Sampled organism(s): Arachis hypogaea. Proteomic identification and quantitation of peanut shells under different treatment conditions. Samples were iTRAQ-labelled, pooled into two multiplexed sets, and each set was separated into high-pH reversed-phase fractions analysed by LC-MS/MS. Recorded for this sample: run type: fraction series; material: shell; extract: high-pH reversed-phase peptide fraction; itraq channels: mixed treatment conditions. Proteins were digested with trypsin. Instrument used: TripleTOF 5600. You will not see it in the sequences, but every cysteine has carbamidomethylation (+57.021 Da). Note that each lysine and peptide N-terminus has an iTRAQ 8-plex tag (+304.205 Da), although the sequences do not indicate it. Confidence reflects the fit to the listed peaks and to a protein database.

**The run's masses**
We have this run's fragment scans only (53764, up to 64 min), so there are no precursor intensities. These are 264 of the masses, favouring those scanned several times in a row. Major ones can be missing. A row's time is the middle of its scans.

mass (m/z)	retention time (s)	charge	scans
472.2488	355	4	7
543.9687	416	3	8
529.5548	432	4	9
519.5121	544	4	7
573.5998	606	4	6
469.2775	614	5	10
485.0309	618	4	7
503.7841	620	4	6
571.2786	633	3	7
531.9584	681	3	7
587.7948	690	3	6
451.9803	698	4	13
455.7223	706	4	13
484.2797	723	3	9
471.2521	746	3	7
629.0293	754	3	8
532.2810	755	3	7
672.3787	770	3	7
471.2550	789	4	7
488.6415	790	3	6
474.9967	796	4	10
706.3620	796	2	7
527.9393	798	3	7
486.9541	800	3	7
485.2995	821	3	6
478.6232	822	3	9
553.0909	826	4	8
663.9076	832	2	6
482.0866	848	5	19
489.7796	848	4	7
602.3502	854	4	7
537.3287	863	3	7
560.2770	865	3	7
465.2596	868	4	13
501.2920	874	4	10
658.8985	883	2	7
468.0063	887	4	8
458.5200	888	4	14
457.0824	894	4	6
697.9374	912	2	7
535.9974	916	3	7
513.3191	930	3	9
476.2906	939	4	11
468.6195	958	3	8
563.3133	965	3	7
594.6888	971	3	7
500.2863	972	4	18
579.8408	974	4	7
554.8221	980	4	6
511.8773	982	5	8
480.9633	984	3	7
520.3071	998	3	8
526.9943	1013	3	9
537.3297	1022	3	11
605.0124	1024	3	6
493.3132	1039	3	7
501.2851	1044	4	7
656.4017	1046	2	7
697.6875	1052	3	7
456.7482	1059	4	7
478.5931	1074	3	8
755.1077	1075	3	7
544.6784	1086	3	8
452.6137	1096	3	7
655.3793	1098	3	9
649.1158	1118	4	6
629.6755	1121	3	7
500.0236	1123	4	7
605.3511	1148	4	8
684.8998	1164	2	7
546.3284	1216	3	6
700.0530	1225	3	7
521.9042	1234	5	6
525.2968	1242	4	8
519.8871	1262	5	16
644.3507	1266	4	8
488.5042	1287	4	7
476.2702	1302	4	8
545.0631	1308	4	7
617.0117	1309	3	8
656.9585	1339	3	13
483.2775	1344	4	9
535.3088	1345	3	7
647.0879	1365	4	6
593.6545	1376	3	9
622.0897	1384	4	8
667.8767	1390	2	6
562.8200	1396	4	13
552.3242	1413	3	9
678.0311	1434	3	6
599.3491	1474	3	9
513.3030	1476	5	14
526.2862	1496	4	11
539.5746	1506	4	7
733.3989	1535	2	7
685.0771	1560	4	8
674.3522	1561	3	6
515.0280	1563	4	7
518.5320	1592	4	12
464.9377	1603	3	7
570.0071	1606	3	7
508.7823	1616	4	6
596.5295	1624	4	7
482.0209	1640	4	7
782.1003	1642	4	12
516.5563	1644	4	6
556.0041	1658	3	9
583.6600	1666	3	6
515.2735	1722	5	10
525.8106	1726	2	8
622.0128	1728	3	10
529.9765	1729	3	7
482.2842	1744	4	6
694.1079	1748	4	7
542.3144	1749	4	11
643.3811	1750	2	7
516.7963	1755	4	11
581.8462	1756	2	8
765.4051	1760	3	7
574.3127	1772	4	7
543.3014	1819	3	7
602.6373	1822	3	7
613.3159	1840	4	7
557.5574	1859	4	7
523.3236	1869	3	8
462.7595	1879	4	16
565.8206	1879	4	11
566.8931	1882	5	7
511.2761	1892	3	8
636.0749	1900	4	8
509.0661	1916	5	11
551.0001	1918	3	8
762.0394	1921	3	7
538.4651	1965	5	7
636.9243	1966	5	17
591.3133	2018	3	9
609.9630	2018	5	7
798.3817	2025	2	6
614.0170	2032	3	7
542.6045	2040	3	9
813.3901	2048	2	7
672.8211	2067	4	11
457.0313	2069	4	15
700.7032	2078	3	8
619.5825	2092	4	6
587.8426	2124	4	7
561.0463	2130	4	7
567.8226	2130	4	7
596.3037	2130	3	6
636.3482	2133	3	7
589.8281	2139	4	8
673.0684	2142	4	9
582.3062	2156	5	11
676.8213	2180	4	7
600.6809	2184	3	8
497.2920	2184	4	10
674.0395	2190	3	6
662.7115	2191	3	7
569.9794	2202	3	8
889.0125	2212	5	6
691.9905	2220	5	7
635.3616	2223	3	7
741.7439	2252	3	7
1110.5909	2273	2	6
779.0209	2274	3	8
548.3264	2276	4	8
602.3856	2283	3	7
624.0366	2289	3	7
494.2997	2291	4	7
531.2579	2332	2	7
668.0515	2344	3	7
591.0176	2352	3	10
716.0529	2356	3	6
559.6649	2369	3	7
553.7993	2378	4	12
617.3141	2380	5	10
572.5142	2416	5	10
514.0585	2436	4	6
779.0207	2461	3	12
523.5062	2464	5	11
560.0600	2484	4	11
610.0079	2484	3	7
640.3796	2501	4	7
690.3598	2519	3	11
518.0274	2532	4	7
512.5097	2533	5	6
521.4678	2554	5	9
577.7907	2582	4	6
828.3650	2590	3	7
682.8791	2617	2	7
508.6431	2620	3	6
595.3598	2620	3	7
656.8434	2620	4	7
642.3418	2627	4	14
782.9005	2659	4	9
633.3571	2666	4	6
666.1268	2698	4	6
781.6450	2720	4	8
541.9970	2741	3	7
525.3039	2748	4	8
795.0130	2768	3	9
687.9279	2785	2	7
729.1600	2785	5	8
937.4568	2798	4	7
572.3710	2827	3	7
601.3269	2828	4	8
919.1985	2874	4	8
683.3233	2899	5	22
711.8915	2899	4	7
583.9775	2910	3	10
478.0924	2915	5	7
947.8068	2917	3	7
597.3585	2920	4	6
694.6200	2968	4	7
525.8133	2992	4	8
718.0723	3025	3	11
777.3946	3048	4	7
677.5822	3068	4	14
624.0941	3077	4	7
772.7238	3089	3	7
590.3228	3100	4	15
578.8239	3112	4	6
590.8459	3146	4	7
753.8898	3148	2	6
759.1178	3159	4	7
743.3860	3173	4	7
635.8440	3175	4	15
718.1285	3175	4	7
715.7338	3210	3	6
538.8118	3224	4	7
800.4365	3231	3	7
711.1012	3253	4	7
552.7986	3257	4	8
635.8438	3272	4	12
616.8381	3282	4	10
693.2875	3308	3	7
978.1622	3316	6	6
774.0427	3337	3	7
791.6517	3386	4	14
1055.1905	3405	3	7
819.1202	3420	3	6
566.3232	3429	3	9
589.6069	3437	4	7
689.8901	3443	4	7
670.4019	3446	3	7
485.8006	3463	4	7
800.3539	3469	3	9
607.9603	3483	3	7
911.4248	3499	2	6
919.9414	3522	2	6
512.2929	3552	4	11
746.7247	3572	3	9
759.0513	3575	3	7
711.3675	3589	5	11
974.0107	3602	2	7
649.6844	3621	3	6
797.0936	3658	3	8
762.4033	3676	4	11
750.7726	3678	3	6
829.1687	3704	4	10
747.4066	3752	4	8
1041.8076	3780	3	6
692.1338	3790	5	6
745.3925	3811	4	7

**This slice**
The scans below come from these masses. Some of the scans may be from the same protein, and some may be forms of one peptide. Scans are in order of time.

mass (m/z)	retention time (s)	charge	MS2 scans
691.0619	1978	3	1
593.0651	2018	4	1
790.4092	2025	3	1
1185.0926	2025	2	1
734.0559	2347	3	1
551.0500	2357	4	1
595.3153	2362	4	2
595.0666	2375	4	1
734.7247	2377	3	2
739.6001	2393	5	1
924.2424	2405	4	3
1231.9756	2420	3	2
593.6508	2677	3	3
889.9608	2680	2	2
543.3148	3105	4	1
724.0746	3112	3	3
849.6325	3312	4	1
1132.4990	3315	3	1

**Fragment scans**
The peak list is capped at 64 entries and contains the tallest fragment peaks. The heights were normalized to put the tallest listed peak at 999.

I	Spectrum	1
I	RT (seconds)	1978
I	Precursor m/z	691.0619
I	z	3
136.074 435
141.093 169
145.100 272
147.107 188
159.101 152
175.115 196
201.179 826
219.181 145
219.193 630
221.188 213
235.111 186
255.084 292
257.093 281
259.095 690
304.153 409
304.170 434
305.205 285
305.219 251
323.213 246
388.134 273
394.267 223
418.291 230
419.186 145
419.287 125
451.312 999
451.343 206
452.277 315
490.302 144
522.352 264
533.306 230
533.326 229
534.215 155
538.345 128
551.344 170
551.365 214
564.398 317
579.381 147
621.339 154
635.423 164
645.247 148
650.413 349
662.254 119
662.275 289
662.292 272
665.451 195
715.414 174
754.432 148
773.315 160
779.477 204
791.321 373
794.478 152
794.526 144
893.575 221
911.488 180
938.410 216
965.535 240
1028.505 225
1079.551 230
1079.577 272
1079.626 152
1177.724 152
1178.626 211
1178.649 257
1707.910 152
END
Proposed sequence: FVVENAN[+0.9840]VVETIK (0.65); or FVVEN[+0.9840]ANVVETIK (0.30)
Positional isomers that this scan does not fully resolve.
Fragment matches under the best match:
451.312,y1
650.413,b3
564.398,y2
452.277,b1
1079.577,b7
533.326,b2-18
893.575,y5
1178.626,b8
665.451,y3
551.344,b2
794.478,y4

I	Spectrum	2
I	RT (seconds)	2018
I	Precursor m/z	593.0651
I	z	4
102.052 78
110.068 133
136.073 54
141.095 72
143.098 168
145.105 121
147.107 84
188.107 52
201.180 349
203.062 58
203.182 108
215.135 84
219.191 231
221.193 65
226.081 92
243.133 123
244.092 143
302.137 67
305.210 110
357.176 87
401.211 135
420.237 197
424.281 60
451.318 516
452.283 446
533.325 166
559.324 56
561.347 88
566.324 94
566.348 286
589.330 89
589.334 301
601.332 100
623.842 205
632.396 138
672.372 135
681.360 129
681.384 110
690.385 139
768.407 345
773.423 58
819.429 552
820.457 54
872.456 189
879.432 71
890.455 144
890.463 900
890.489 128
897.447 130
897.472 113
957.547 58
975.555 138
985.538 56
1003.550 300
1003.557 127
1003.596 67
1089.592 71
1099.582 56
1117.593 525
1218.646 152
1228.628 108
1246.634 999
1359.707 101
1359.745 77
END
Proposed sequence: FHTEALNELLESDDK (0.99)
Fragment matches:
1246.634,b8
890.463,b5
819.429,b4
1117.593,b7
451.318,y1
452.283,b1
768.407,y4
589.334,b2
1003.550,b6
566.348,y2
872.456,b5-18
1218.646,a8
244.092,int(NE)
690.385,b3
975.555,a6
401.211,b4-18^2
672.372,b3-18
897.447,y5
243.133,int(EL)
305.210,whole tag
681.384,y3
1228.628,b8-18
1359.707,b9
226.081,int(NE-18)
561.347,a2
357.176,int(LNE)
879.432,y5-18
1089.592,a7
302.137,int(TEA)
424.281,a1
985.538,b6-18
1099.582,b7-18

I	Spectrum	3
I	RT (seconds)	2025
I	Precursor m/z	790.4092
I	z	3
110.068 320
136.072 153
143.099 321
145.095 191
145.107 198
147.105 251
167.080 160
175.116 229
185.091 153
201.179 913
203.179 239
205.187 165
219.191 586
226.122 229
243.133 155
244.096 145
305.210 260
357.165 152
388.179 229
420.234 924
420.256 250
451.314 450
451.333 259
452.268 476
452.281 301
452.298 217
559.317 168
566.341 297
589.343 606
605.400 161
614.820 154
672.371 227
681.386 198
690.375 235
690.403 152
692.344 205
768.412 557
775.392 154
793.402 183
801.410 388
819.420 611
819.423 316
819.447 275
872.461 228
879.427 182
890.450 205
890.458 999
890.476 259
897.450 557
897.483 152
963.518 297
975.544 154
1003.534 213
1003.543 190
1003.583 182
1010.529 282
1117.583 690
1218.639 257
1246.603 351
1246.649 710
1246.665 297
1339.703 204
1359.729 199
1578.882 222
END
The same neutral mass as scan 2, in a different charge state and at about the same time. The peaks in common include scan 2's b6, b7, b8, b9, y1, y2, y4 and y5.
Proposed sequence: FHTEALNELLESDDK (0.99)
Fragment matches:
1246.649,b8
1117.583,b7
589.343,b2
768.412,y4
897.450,y5
451.314,y1
801.410,b4-18
819.423,b4
452.281,b1
566.341,y2
1010.529,y6
305.210,whole tag
890.476,b5
1218.639,a8
690.375,b3
872.461,b5-18
672.371,b3-18
1359.729,b9
1003.543,b6
879.427,y5-18
614.820,b8-18^2

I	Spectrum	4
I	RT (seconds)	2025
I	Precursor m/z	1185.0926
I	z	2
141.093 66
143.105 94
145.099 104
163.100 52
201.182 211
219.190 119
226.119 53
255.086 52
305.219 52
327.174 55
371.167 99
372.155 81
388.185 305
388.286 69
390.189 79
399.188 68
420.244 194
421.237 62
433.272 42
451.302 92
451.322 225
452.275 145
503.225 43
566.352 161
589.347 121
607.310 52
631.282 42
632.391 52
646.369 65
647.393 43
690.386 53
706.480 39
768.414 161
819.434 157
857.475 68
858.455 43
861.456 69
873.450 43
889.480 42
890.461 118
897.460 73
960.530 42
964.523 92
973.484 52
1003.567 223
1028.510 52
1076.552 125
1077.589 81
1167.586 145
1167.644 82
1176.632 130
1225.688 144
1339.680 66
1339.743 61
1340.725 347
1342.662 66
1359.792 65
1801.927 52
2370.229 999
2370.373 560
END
The same neutral mass as scan 3, in a different charge state and at about the same time. The peaks in common include scan 3's b2, b3, b4, b5, y1, y2, y4 and y5.
Proposed sequence: FHTEALNELLESDDK (0.99)
Fragment matches:
451.322,y1
1003.567,b6
768.414,y4
566.352,y2
819.434,b4
452.275,b1
1176.632,parent-17^2
589.347,b2
890.461,b5
897.460,y5
690.386,b3
305.219,whole tag

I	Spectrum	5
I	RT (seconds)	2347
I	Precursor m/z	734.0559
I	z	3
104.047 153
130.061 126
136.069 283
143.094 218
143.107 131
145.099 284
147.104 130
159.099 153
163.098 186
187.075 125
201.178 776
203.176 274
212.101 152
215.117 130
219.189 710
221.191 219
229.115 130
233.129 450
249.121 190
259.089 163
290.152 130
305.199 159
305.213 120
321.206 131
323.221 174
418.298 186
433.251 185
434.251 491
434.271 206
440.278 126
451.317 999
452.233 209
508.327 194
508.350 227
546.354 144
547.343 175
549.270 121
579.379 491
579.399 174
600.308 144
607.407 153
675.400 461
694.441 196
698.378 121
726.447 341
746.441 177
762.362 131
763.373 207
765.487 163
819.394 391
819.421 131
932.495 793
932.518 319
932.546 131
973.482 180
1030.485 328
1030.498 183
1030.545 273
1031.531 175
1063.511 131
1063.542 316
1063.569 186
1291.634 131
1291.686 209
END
Proposed sequence: M[+15.9949]FYGPGGPYALFAGK (0.90)
Fragment matches:
451.317,y1
579.379,y3
819.394,b4
726.447,y4
1030.498,b7
973.482,b6
698.378,b3-64
305.213,whole tag

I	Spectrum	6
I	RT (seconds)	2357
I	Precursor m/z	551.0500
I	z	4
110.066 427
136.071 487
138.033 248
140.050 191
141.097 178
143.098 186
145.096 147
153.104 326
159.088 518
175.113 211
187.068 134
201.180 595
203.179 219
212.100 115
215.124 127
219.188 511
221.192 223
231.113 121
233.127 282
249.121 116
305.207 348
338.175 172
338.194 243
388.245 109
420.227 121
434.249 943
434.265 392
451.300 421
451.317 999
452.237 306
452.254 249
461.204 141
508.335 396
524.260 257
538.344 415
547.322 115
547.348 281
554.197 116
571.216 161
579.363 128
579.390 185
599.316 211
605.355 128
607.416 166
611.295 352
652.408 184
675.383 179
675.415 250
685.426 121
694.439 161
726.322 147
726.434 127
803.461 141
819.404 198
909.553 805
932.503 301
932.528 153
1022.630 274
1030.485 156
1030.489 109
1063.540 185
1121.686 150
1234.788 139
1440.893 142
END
Proposed sequence: M[+15.9949]FYGPGGPYALFAGK at M+1 (0.75)
Fragment matches:
451.317,y1
508.335,y2
452.254,b1
599.316,b2
819.404,b4
726.434,y4
1030.489,b7

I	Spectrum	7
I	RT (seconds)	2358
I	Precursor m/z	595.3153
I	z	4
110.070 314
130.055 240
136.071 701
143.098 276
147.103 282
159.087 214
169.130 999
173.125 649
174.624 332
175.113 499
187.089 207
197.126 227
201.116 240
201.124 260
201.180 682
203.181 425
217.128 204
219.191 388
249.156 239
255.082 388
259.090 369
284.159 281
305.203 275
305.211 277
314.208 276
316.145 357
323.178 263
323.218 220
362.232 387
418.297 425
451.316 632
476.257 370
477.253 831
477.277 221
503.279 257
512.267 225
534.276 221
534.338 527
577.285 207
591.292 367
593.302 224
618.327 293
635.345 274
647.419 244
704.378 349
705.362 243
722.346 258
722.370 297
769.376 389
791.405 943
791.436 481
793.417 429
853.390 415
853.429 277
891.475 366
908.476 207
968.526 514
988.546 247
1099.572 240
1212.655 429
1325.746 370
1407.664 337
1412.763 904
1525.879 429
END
Proposed sequence: GN[+0.9840]GTSMISLIMPPRDQISR (0.98)
Fragment matches:
1412.763,y12
477.253,b2
968.526,y8
793.417,parent^3
1525.879,y13
1212.655,y10
853.390,b6
362.232,b1
476.257,y8-17^2
1325.746,y11
722.370,b5
618.327,y5
305.211,whole tag
314.208,int(ISL)
1099.572,y9
534.276,b3

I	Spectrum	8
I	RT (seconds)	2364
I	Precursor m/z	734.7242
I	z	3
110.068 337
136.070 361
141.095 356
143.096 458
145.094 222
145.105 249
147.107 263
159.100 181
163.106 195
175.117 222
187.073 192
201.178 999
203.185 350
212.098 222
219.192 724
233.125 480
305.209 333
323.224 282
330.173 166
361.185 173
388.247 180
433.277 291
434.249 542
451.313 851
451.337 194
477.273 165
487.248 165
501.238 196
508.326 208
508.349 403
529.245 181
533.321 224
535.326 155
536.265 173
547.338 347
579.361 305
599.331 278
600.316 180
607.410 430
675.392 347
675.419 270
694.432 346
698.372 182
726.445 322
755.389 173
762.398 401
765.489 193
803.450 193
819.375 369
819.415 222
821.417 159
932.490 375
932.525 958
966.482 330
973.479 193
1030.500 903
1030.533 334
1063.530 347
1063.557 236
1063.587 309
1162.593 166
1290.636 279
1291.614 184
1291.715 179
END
Proposed sequence: M[+15.9949]FYGPGGPYALFAGK at M+2 (0.98)
Fragment matches:
1030.500,b7
451.313,y1
508.349,y2
726.445,y4
1290.636,b9
1063.557,b8-64
819.415,b4
973.479,b6

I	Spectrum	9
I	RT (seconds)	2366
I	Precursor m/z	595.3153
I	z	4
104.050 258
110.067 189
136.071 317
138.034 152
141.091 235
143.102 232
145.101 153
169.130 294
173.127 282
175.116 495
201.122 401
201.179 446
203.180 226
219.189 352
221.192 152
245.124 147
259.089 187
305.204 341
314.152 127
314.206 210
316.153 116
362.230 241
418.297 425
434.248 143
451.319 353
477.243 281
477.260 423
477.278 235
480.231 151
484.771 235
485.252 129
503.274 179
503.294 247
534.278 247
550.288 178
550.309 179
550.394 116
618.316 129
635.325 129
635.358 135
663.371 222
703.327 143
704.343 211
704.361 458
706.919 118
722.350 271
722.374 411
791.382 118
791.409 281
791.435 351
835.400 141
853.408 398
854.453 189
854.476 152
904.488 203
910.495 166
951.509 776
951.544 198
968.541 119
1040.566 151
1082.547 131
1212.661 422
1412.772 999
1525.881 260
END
The same precursor as scan 7 and at about the same time. Recurring here: that scan's b2, b3, b6, y5, y8, y10, y12 and y13.
Proposed sequence: GN[+0.9840]GTSMISLIMPPRDQISR (0.99)
Fragment matches:
1412.772,y12
951.509,y17^2
175.116,y1
477.260,b2
1212.661,y10
201.122,int(IS)
853.408,b6
173.127,int(IS-28)
722.350,b5
1525.881,y13
104.050,imm M
503.294,y4
534.278,b3
362.230,b1
484.771,y8^2
663.371,y11^2
704.343,b5-18
314.206,int(ISL)
854.453,y7-17
550.288,y9^2
245.124,y2-17
835.400,b6-18
1082.547,y9-17
635.325,b4
618.316,y5
968.541,y8

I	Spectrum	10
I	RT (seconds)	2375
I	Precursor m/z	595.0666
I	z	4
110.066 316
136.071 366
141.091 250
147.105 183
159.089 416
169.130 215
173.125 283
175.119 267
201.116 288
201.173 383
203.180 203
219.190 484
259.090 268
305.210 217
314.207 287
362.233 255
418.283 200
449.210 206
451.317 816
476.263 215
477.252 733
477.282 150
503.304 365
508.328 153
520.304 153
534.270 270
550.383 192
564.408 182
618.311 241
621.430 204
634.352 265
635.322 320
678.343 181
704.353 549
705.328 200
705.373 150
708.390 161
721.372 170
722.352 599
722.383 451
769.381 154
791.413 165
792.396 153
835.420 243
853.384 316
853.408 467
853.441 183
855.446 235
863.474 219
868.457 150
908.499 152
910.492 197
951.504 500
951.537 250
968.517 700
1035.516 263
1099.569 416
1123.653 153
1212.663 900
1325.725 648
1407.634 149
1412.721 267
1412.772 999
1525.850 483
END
Against scan 7, this peptide measures about 0.99 Da lighter. Shared peaks include that scan's b1, y8, y9, y10, y11, y12 and y13. Shifted by that mass: that scan's b5 to 721.372.
Proposed sequence: GNGTSMISLIMPPRDQISR (0.99)
Fragment matches:
1412.772,y12
1212.663,y10
968.517,y8
1325.725,y11
704.353,b5-17
951.504,y17^2
1525.850,y13
1099.569,y9
314.207,int(ISL)
175.119,y1
634.352,b4
1035.516,b8-17
362.233,b1
618.311,y5
863.474,y15-18^2
305.210,whole tag
476.263,y8-17^2
721.372,b5

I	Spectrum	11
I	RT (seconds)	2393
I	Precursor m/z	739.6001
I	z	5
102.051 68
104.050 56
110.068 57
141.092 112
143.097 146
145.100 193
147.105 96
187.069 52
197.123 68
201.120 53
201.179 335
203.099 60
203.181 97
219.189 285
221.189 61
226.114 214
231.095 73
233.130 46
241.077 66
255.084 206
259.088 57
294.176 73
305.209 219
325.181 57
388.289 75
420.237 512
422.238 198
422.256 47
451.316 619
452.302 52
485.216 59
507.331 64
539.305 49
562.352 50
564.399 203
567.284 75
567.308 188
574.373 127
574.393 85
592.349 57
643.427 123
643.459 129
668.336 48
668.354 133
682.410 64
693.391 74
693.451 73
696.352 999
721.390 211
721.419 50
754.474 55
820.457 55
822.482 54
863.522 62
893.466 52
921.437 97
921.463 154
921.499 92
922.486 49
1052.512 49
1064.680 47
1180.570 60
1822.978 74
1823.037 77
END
Proposed sequence: DFEPQMQPLKPPVQLGEVTEEELK (0.90)
Fragment matches:
696.352,b3
451.316,y1
420.237,b1
564.399,y2
422.238,int(PPVQ)
567.308,b2
921.463,b5
668.354,a3
1822.978,b10
693.451,y3
1180.570,b7
485.216,int(PQMQ)
592.349,int(PPVQLG)
104.050,imm M
822.482,y4
893.466,a5
1052.512,b6
539.305,a2

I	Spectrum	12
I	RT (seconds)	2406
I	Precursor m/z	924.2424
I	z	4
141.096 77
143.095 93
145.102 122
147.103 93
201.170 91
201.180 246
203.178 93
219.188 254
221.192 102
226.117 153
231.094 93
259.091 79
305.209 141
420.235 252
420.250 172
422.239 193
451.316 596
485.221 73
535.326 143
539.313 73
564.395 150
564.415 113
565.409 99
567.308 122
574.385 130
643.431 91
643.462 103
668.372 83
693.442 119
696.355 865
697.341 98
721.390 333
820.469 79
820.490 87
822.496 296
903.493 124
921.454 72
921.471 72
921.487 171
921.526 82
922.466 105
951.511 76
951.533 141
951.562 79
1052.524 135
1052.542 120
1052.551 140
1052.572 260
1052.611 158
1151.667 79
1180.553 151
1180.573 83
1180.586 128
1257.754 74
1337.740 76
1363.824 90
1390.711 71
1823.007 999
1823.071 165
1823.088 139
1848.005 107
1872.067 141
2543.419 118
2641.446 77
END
Same neutral mass as scan 11, at another charge and at about the same time. The peaks in common include scan 11's b3, b5, b7, b10, y1, y2, y3 and y4.
Proposed sequence: DFEPQMQPLKPPVQLGEVTEEELK (0.99)
Fragment matches:
1823.007,b10
696.355,b3
451.316,y1
822.496,y4
1052.572,y6
420.235,b1
422.239,int(PPVQ)
226.117,int(PQ)
1180.553,b7
564.395,y2
535.326,int(PPVQL)
951.533,y5
903.493,b10-17^2
567.308,b2
693.442,y3
2543.419,b17
259.091,int(EE)
1151.667,y7
1257.754,y17^2
539.313,a2
485.221,int(PQMQ)
921.454,b5
1390.711,b9

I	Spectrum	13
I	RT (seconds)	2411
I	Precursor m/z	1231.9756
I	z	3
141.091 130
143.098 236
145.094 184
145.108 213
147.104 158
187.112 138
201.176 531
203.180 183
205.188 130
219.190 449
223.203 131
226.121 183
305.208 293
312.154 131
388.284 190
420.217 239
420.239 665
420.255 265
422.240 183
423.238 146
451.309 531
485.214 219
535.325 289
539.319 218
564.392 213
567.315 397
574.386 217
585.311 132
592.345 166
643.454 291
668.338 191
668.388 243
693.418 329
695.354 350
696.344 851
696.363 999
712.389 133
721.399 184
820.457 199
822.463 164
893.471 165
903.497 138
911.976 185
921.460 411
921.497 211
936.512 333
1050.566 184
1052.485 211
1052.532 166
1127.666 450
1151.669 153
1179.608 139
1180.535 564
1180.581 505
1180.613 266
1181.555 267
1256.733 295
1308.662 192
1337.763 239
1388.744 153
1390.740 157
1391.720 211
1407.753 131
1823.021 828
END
The same neutral mass as scan 12, in a different charge state and at about the same time. Shared peaks include that scan's b1, b2, b3, b5, b10, y1, y2 and y7.
Proposed sequence: DFEPQMQPLKPPVQLGEVTEEELK (0.90)
Fragment matches:
696.344,b3
1823.021,b10
420.239,b1
451.309,y1
1180.581,b7
921.460,b5
567.315,b2
695.354,int(PQMQPL)
936.512,y14^2
535.325,int(PPVQL)
485.214,int(PQMQ)
539.319,a2
564.392,y2
1052.485,b6
422.240,int(PPVQ)
592.345,int(PPVQLG)
893.471,a5
1151.669,y7
903.497,b10-17^2

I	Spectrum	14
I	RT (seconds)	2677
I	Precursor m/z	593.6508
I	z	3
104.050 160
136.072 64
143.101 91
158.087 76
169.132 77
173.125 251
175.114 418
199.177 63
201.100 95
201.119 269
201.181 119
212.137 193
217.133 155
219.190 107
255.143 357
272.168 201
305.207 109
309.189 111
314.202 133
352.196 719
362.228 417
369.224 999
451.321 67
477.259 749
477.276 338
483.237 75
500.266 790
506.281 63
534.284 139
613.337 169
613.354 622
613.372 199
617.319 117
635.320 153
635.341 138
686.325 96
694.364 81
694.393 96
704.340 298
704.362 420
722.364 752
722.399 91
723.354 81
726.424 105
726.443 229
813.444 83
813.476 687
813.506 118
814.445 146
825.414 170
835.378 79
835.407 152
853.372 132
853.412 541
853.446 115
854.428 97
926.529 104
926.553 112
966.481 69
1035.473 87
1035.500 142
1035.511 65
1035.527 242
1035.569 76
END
Relative to scan 7, the neutral mass is about 599.30 Da lighter. Recurring here: scan 7's b1, b2, b3 and b5. Moved by the same mass: that scan's y8 to 369.224 (y3 here), y9 to 500.266 (y4 here), y10 to 613.354 (y5 here), y12 to 813.476 (y7 here).
Proposed sequence: GN[+0.9840]GTSMISLIMPPR (0.99)
Fragment matches:
369.224,y3
500.266,y4
722.364,b5
477.259,b2
352.196,y3-17
813.476,y7
613.354,y5
853.412,b6
704.362,b5-18
362.228,b1
255.143,y2-17
272.168,y2
825.414,a6
534.284,b3
635.341,b4
617.319,b4-18
926.553,y8
726.424,y6
694.364,a5
835.378,b6-18
483.237,y4-17
966.481,b7
1035.511,b8-18
506.281,a3

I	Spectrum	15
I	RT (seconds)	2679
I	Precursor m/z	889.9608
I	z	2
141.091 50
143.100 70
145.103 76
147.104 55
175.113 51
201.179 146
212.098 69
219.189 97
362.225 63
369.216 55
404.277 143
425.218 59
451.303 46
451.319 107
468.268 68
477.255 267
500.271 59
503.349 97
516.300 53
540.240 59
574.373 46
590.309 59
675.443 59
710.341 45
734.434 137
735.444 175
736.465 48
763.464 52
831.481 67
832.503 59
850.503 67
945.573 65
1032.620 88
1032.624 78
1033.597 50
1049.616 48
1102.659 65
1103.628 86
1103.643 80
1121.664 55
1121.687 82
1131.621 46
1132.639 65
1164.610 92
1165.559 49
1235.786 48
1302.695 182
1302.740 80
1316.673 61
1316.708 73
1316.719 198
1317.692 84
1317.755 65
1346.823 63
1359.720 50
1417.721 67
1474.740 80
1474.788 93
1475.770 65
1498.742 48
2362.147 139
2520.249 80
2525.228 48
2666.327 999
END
Proposed sequence: GN[+0.9840]GTSMISLIMPPR (0.45)
Fragment matches:
477.255,b2
1302.695,y12
1417.721,y13
500.271,y4

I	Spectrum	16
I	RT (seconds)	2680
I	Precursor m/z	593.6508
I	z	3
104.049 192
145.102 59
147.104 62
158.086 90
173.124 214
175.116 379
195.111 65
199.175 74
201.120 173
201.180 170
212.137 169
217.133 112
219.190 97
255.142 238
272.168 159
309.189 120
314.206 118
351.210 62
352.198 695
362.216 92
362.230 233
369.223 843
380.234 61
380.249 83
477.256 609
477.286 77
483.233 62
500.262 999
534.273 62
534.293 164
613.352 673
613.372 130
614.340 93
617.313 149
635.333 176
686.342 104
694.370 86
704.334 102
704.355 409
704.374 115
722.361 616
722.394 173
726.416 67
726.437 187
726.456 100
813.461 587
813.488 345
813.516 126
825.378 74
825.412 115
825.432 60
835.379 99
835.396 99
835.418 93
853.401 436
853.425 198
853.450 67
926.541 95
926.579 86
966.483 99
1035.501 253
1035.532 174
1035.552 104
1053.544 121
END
Same precursor as scan 14 and at about the same time. Recurring here: scan 14's b7, y2, y3, y4, y5, y6, y7 and y8.
Proposed sequence: GN[+0.9840]GTSMISLIMPPR (0.99)
Fragment matches:
500.262,y4
369.223,y3
352.198,y3-17
613.352,y5
722.361,b5
477.256,b2
813.461,y7
853.401,b6
704.355,b5-18
175.116,y1
1035.501,b8-18
255.142,y2-17
362.230,b1
726.437,y6
635.333,b4
272.168,y2
617.313,b4-18
314.206,int(ISL)
966.483,b7
835.396,b6-18
926.541,y8
614.340,y11-18^2
195.111,int(PP)
534.273,b3
351.210,y3-18
483.233,y4-17

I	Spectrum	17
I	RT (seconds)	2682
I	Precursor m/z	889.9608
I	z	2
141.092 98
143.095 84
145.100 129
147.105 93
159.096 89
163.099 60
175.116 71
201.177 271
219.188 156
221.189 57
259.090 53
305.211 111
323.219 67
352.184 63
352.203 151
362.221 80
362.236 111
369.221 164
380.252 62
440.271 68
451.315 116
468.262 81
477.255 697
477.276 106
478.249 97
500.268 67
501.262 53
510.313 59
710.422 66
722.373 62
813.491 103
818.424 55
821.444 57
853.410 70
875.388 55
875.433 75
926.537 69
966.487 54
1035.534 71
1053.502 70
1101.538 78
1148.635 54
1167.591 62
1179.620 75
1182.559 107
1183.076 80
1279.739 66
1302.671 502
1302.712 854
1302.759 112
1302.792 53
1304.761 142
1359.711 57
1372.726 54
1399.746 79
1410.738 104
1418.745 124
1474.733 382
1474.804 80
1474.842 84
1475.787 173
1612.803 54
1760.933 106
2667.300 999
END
The same neutral mass as scan 14, at another charge and at about the same time. Shared peaks include that scan's b1, b2, b5, b6, b7, y3, y4 and y8.
Proposed sequence: GN[+0.9840]GTSMISLIMPPR (0.99)
Fragment matches:
477.255,b2
1302.671,y12
369.221,y3
352.203,y3-17
305.211,whole tag
362.236,b1
1410.738,b11
175.116,y1
853.410,b6
1053.502,b8
926.537,y8
500.268,y4
722.373,b5
966.487,b7

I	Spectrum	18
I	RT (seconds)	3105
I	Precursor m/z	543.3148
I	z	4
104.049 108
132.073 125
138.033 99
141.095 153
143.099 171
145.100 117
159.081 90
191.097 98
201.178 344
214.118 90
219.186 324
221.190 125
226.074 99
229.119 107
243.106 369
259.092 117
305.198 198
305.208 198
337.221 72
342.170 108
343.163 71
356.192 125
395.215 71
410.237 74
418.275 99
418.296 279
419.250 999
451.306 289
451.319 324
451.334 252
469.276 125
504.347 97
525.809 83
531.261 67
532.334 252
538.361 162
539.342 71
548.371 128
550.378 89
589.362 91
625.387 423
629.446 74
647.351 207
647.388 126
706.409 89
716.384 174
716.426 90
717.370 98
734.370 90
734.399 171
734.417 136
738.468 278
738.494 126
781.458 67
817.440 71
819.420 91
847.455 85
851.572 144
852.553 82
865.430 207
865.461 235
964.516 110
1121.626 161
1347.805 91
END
Proposed sequence: NLDSMVNQILLSSK (0.99)
Fragment matches:
419.250,b1
625.387,y3
451.319,y1
738.468,y4
532.334,b2
865.430,b5
716.384,b4-18
734.399,b4
538.361,y2
469.276,int(NQIL)
356.192,int(NQI)
964.516,b6
717.370,b4-17
504.347,a2
706.409,a4

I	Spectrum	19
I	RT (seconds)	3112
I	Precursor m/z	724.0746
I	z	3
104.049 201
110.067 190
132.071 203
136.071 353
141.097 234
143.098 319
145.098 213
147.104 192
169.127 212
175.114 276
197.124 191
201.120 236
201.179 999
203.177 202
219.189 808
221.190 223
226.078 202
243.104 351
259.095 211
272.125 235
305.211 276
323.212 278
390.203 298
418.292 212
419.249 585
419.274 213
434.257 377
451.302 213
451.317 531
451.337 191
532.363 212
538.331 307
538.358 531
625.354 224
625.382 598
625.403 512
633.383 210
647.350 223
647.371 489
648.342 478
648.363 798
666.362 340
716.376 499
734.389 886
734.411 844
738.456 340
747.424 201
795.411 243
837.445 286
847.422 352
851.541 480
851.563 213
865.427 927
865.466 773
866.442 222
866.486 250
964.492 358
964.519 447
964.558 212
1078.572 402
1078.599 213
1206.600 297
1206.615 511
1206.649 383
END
Same neutral mass as scan 18, in a different charge state and at about the same time. Shared peaks include scan 18's b1, b4, b5, b6, y1, y2, y3 and y4.
Proposed sequence: NLDSMVNQILLSSK (0.99)
Fragment matches:
865.427,b5
734.389,b4
625.382,y3
419.249,b1
538.358,y2
451.317,y1
1206.615,b8
716.376,b4-18
647.371,b3
851.541,y5
964.519,b6
847.422,b5-18
738.456,y4
538.331,y7-17^2
837.445,a5
305.211,whole tag

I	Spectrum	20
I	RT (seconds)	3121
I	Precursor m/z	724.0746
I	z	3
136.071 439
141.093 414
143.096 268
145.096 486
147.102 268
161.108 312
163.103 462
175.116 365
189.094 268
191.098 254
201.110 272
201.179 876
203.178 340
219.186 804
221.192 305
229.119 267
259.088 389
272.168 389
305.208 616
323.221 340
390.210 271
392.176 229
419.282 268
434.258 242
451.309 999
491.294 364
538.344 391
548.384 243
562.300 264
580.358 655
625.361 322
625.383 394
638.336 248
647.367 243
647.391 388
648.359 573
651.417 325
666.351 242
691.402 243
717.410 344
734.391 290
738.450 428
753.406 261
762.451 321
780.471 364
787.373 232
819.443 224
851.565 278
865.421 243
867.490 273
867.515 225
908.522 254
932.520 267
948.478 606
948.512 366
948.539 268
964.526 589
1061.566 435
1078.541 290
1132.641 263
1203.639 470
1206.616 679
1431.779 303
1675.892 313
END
Same precursor as scan 19 and at about the same time. Recurring here: that scan's b3, b4, b6, b8 and y3.
Proposed sequence: NLDSMVNQILLSSK (0.98)
Fragment matches:
1206.616,b8
964.526,b6
625.383,y3
538.344,y2
762.451,y11^2
1078.541,b7
734.391,b4
851.565,y5
867.490,y13-18^2
647.367,b3

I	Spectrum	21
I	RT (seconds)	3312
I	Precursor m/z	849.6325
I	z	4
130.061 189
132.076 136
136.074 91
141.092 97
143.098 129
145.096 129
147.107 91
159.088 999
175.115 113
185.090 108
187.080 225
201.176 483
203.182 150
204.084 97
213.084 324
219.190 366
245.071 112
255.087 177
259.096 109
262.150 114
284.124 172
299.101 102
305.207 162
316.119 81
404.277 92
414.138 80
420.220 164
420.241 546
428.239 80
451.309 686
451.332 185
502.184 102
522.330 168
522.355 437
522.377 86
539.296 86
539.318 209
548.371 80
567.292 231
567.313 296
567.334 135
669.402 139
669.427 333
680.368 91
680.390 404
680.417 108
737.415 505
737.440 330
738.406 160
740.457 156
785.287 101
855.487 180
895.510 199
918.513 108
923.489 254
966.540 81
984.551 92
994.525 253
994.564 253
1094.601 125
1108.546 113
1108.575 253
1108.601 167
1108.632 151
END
Proposed sequence: DFIGWANPDAADDSMWEDAEDAFAK (0.90)
Fragment matches:
420.241,b1
737.415,b4
522.355,y2
680.390,b3
669.427,y3
567.313,b2
923.489,b5
994.525,b6
1108.575,b7
539.318,a2
855.487,y5
284.124,int(PDA)
740.457,y4
966.540,a6
428.239,y5^2

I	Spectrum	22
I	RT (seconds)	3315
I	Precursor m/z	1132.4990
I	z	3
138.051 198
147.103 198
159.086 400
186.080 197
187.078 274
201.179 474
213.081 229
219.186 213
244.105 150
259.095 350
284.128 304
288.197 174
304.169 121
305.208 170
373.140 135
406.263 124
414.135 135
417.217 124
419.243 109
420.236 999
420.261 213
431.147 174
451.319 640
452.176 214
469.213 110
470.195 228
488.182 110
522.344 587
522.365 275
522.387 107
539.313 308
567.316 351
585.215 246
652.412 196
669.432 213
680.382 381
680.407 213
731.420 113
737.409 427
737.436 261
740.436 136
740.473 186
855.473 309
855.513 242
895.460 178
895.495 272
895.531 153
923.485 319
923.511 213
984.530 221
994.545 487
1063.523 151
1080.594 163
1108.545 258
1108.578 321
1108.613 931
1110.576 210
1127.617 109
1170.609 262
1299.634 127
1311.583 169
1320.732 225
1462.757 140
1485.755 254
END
The same neutral mass as scan 21, at another charge and at about the same time. Shared peaks include that scan's b4, b5, b6, b7, y2, y3, y4 and y5.
Proposed sequence: DFIGWANPDAADDSMWEDAEDAFAK (0.99)
Fragment matches:
420.236,b1
451.319,y1
994.545,b6
737.409,b4
680.382,b3
567.316,b2
1108.578,b7
923.485,b5
855.473,y5
539.313,a2
522.365,y2
895.495,a5
1170.609,y8
585.215,int(PDAADD)
984.530,y6
669.432,y3
740.473,y4
1299.634,y9
419.243,y5-18^2

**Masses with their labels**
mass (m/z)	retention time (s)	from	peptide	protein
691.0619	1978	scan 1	FVVENAN[+0.9840]VVETIK (site uncertain)	Chi
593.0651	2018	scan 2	FHTEALNELLESDDK	eRF1/Pelota-like N-terminal domain-containing protein (A0A445D0X9)
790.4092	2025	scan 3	FHTEALNELLESDDK	eRF1/Pelota-like N-terminal domain-containing protein (A0A445D0X9)
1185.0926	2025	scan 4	FHTEALNELLESDDK	eRF1/Pelota-like N-terminal domain-containing protein (A0A445D0X9)
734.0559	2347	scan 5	M[+15.9949]FYGPGGPYALFAGK	Cytochrome b5 heme-binding domain-containing protein (A0A445CZB2)
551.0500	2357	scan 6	M[+15.9949]FYGPGGPYALFAGK at M+1 (uncertain)	Cytochrome b5 heme-binding domain-containing protein (A0A445CZB2), if the peptide is right
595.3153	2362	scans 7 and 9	GN[+0.9840]GTSMISLIMPPRDQISR	eRF1/Pelota-like N-terminal domain-containing protein (A0A445D0X9)
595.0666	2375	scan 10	GNGTSMISLIMPPRDQISR	eRF1/Pelota-like N-terminal domain-containing protein (A0A445D0X9)
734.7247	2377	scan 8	M[+15.9949]FYGPGGPYALFAGK at M+2	Cytochrome b5 heme-binding domain-containing protein (A0A445CZB2)
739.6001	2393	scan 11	DFEPQMQPLKPPVQLGEVTEEELK	Cytochrome b5 heme-binding domain-containing protein (A0A445CZB2)
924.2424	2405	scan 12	DFEPQMQPLKPPVQLGEVTEEELK	Cytochrome b5 heme-binding domain-containing protein (A0A445CZB2)
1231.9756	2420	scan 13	DFEPQMQPLKPPVQLGEVTEEELK	Cytochrome b5 heme-binding domain-containing protein (A0A445CZB2)
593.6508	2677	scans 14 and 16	GN[+0.9840]GTSMISLIMPPR	eRF1/Pelota-like N-terminal domain-containing protein (A0A445D0X9)
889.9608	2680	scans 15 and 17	GN[+0.9840]GTSMISLIMPPR	eRF1/Pelota-like N-terminal domain-containing protein (A0A445D0X9)
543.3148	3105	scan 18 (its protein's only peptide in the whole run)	NLDSMVNQILLSSK	Glycosyltransferase (A0A445CDW2) (rests on one peptide)
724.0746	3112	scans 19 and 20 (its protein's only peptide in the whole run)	NLDSMVNQILLSSK	Glycosyltransferase (A0A445CDW2) (rests on one peptide)
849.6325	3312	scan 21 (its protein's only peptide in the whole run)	DFIGWANPDAADDSMWEDAEDAFAK	Uncharacterized protein (A0A445BSA2) (rests on one peptide)
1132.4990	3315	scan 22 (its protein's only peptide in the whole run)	DFIGWANPDAADDSMWEDAEDAFAK	Uncharacterized protein (A0A445BSA2) (rests on one peptide)

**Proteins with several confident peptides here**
- Scans 2, 3, 4, 7, 9, 10, 14, 16 and 17: 3 peptides of eRF1/Pelota-like N-terminal domain-containing protein (Ahy_A05g022579, A0A445D0X9). These scans cover residues 160-178 and 262-276 of its 568 residues. Scan 15 may belong here too.
- Scans 5, 8, 11, 12 and 13: 2 peptides of Cytochrome b5 heme-binding domain-containing protein (Ahy_A05g021999, A0A445CZB2). These scans cover residues 55-78 and 105-119 of its 222 residues. Scan 6 may belong here too.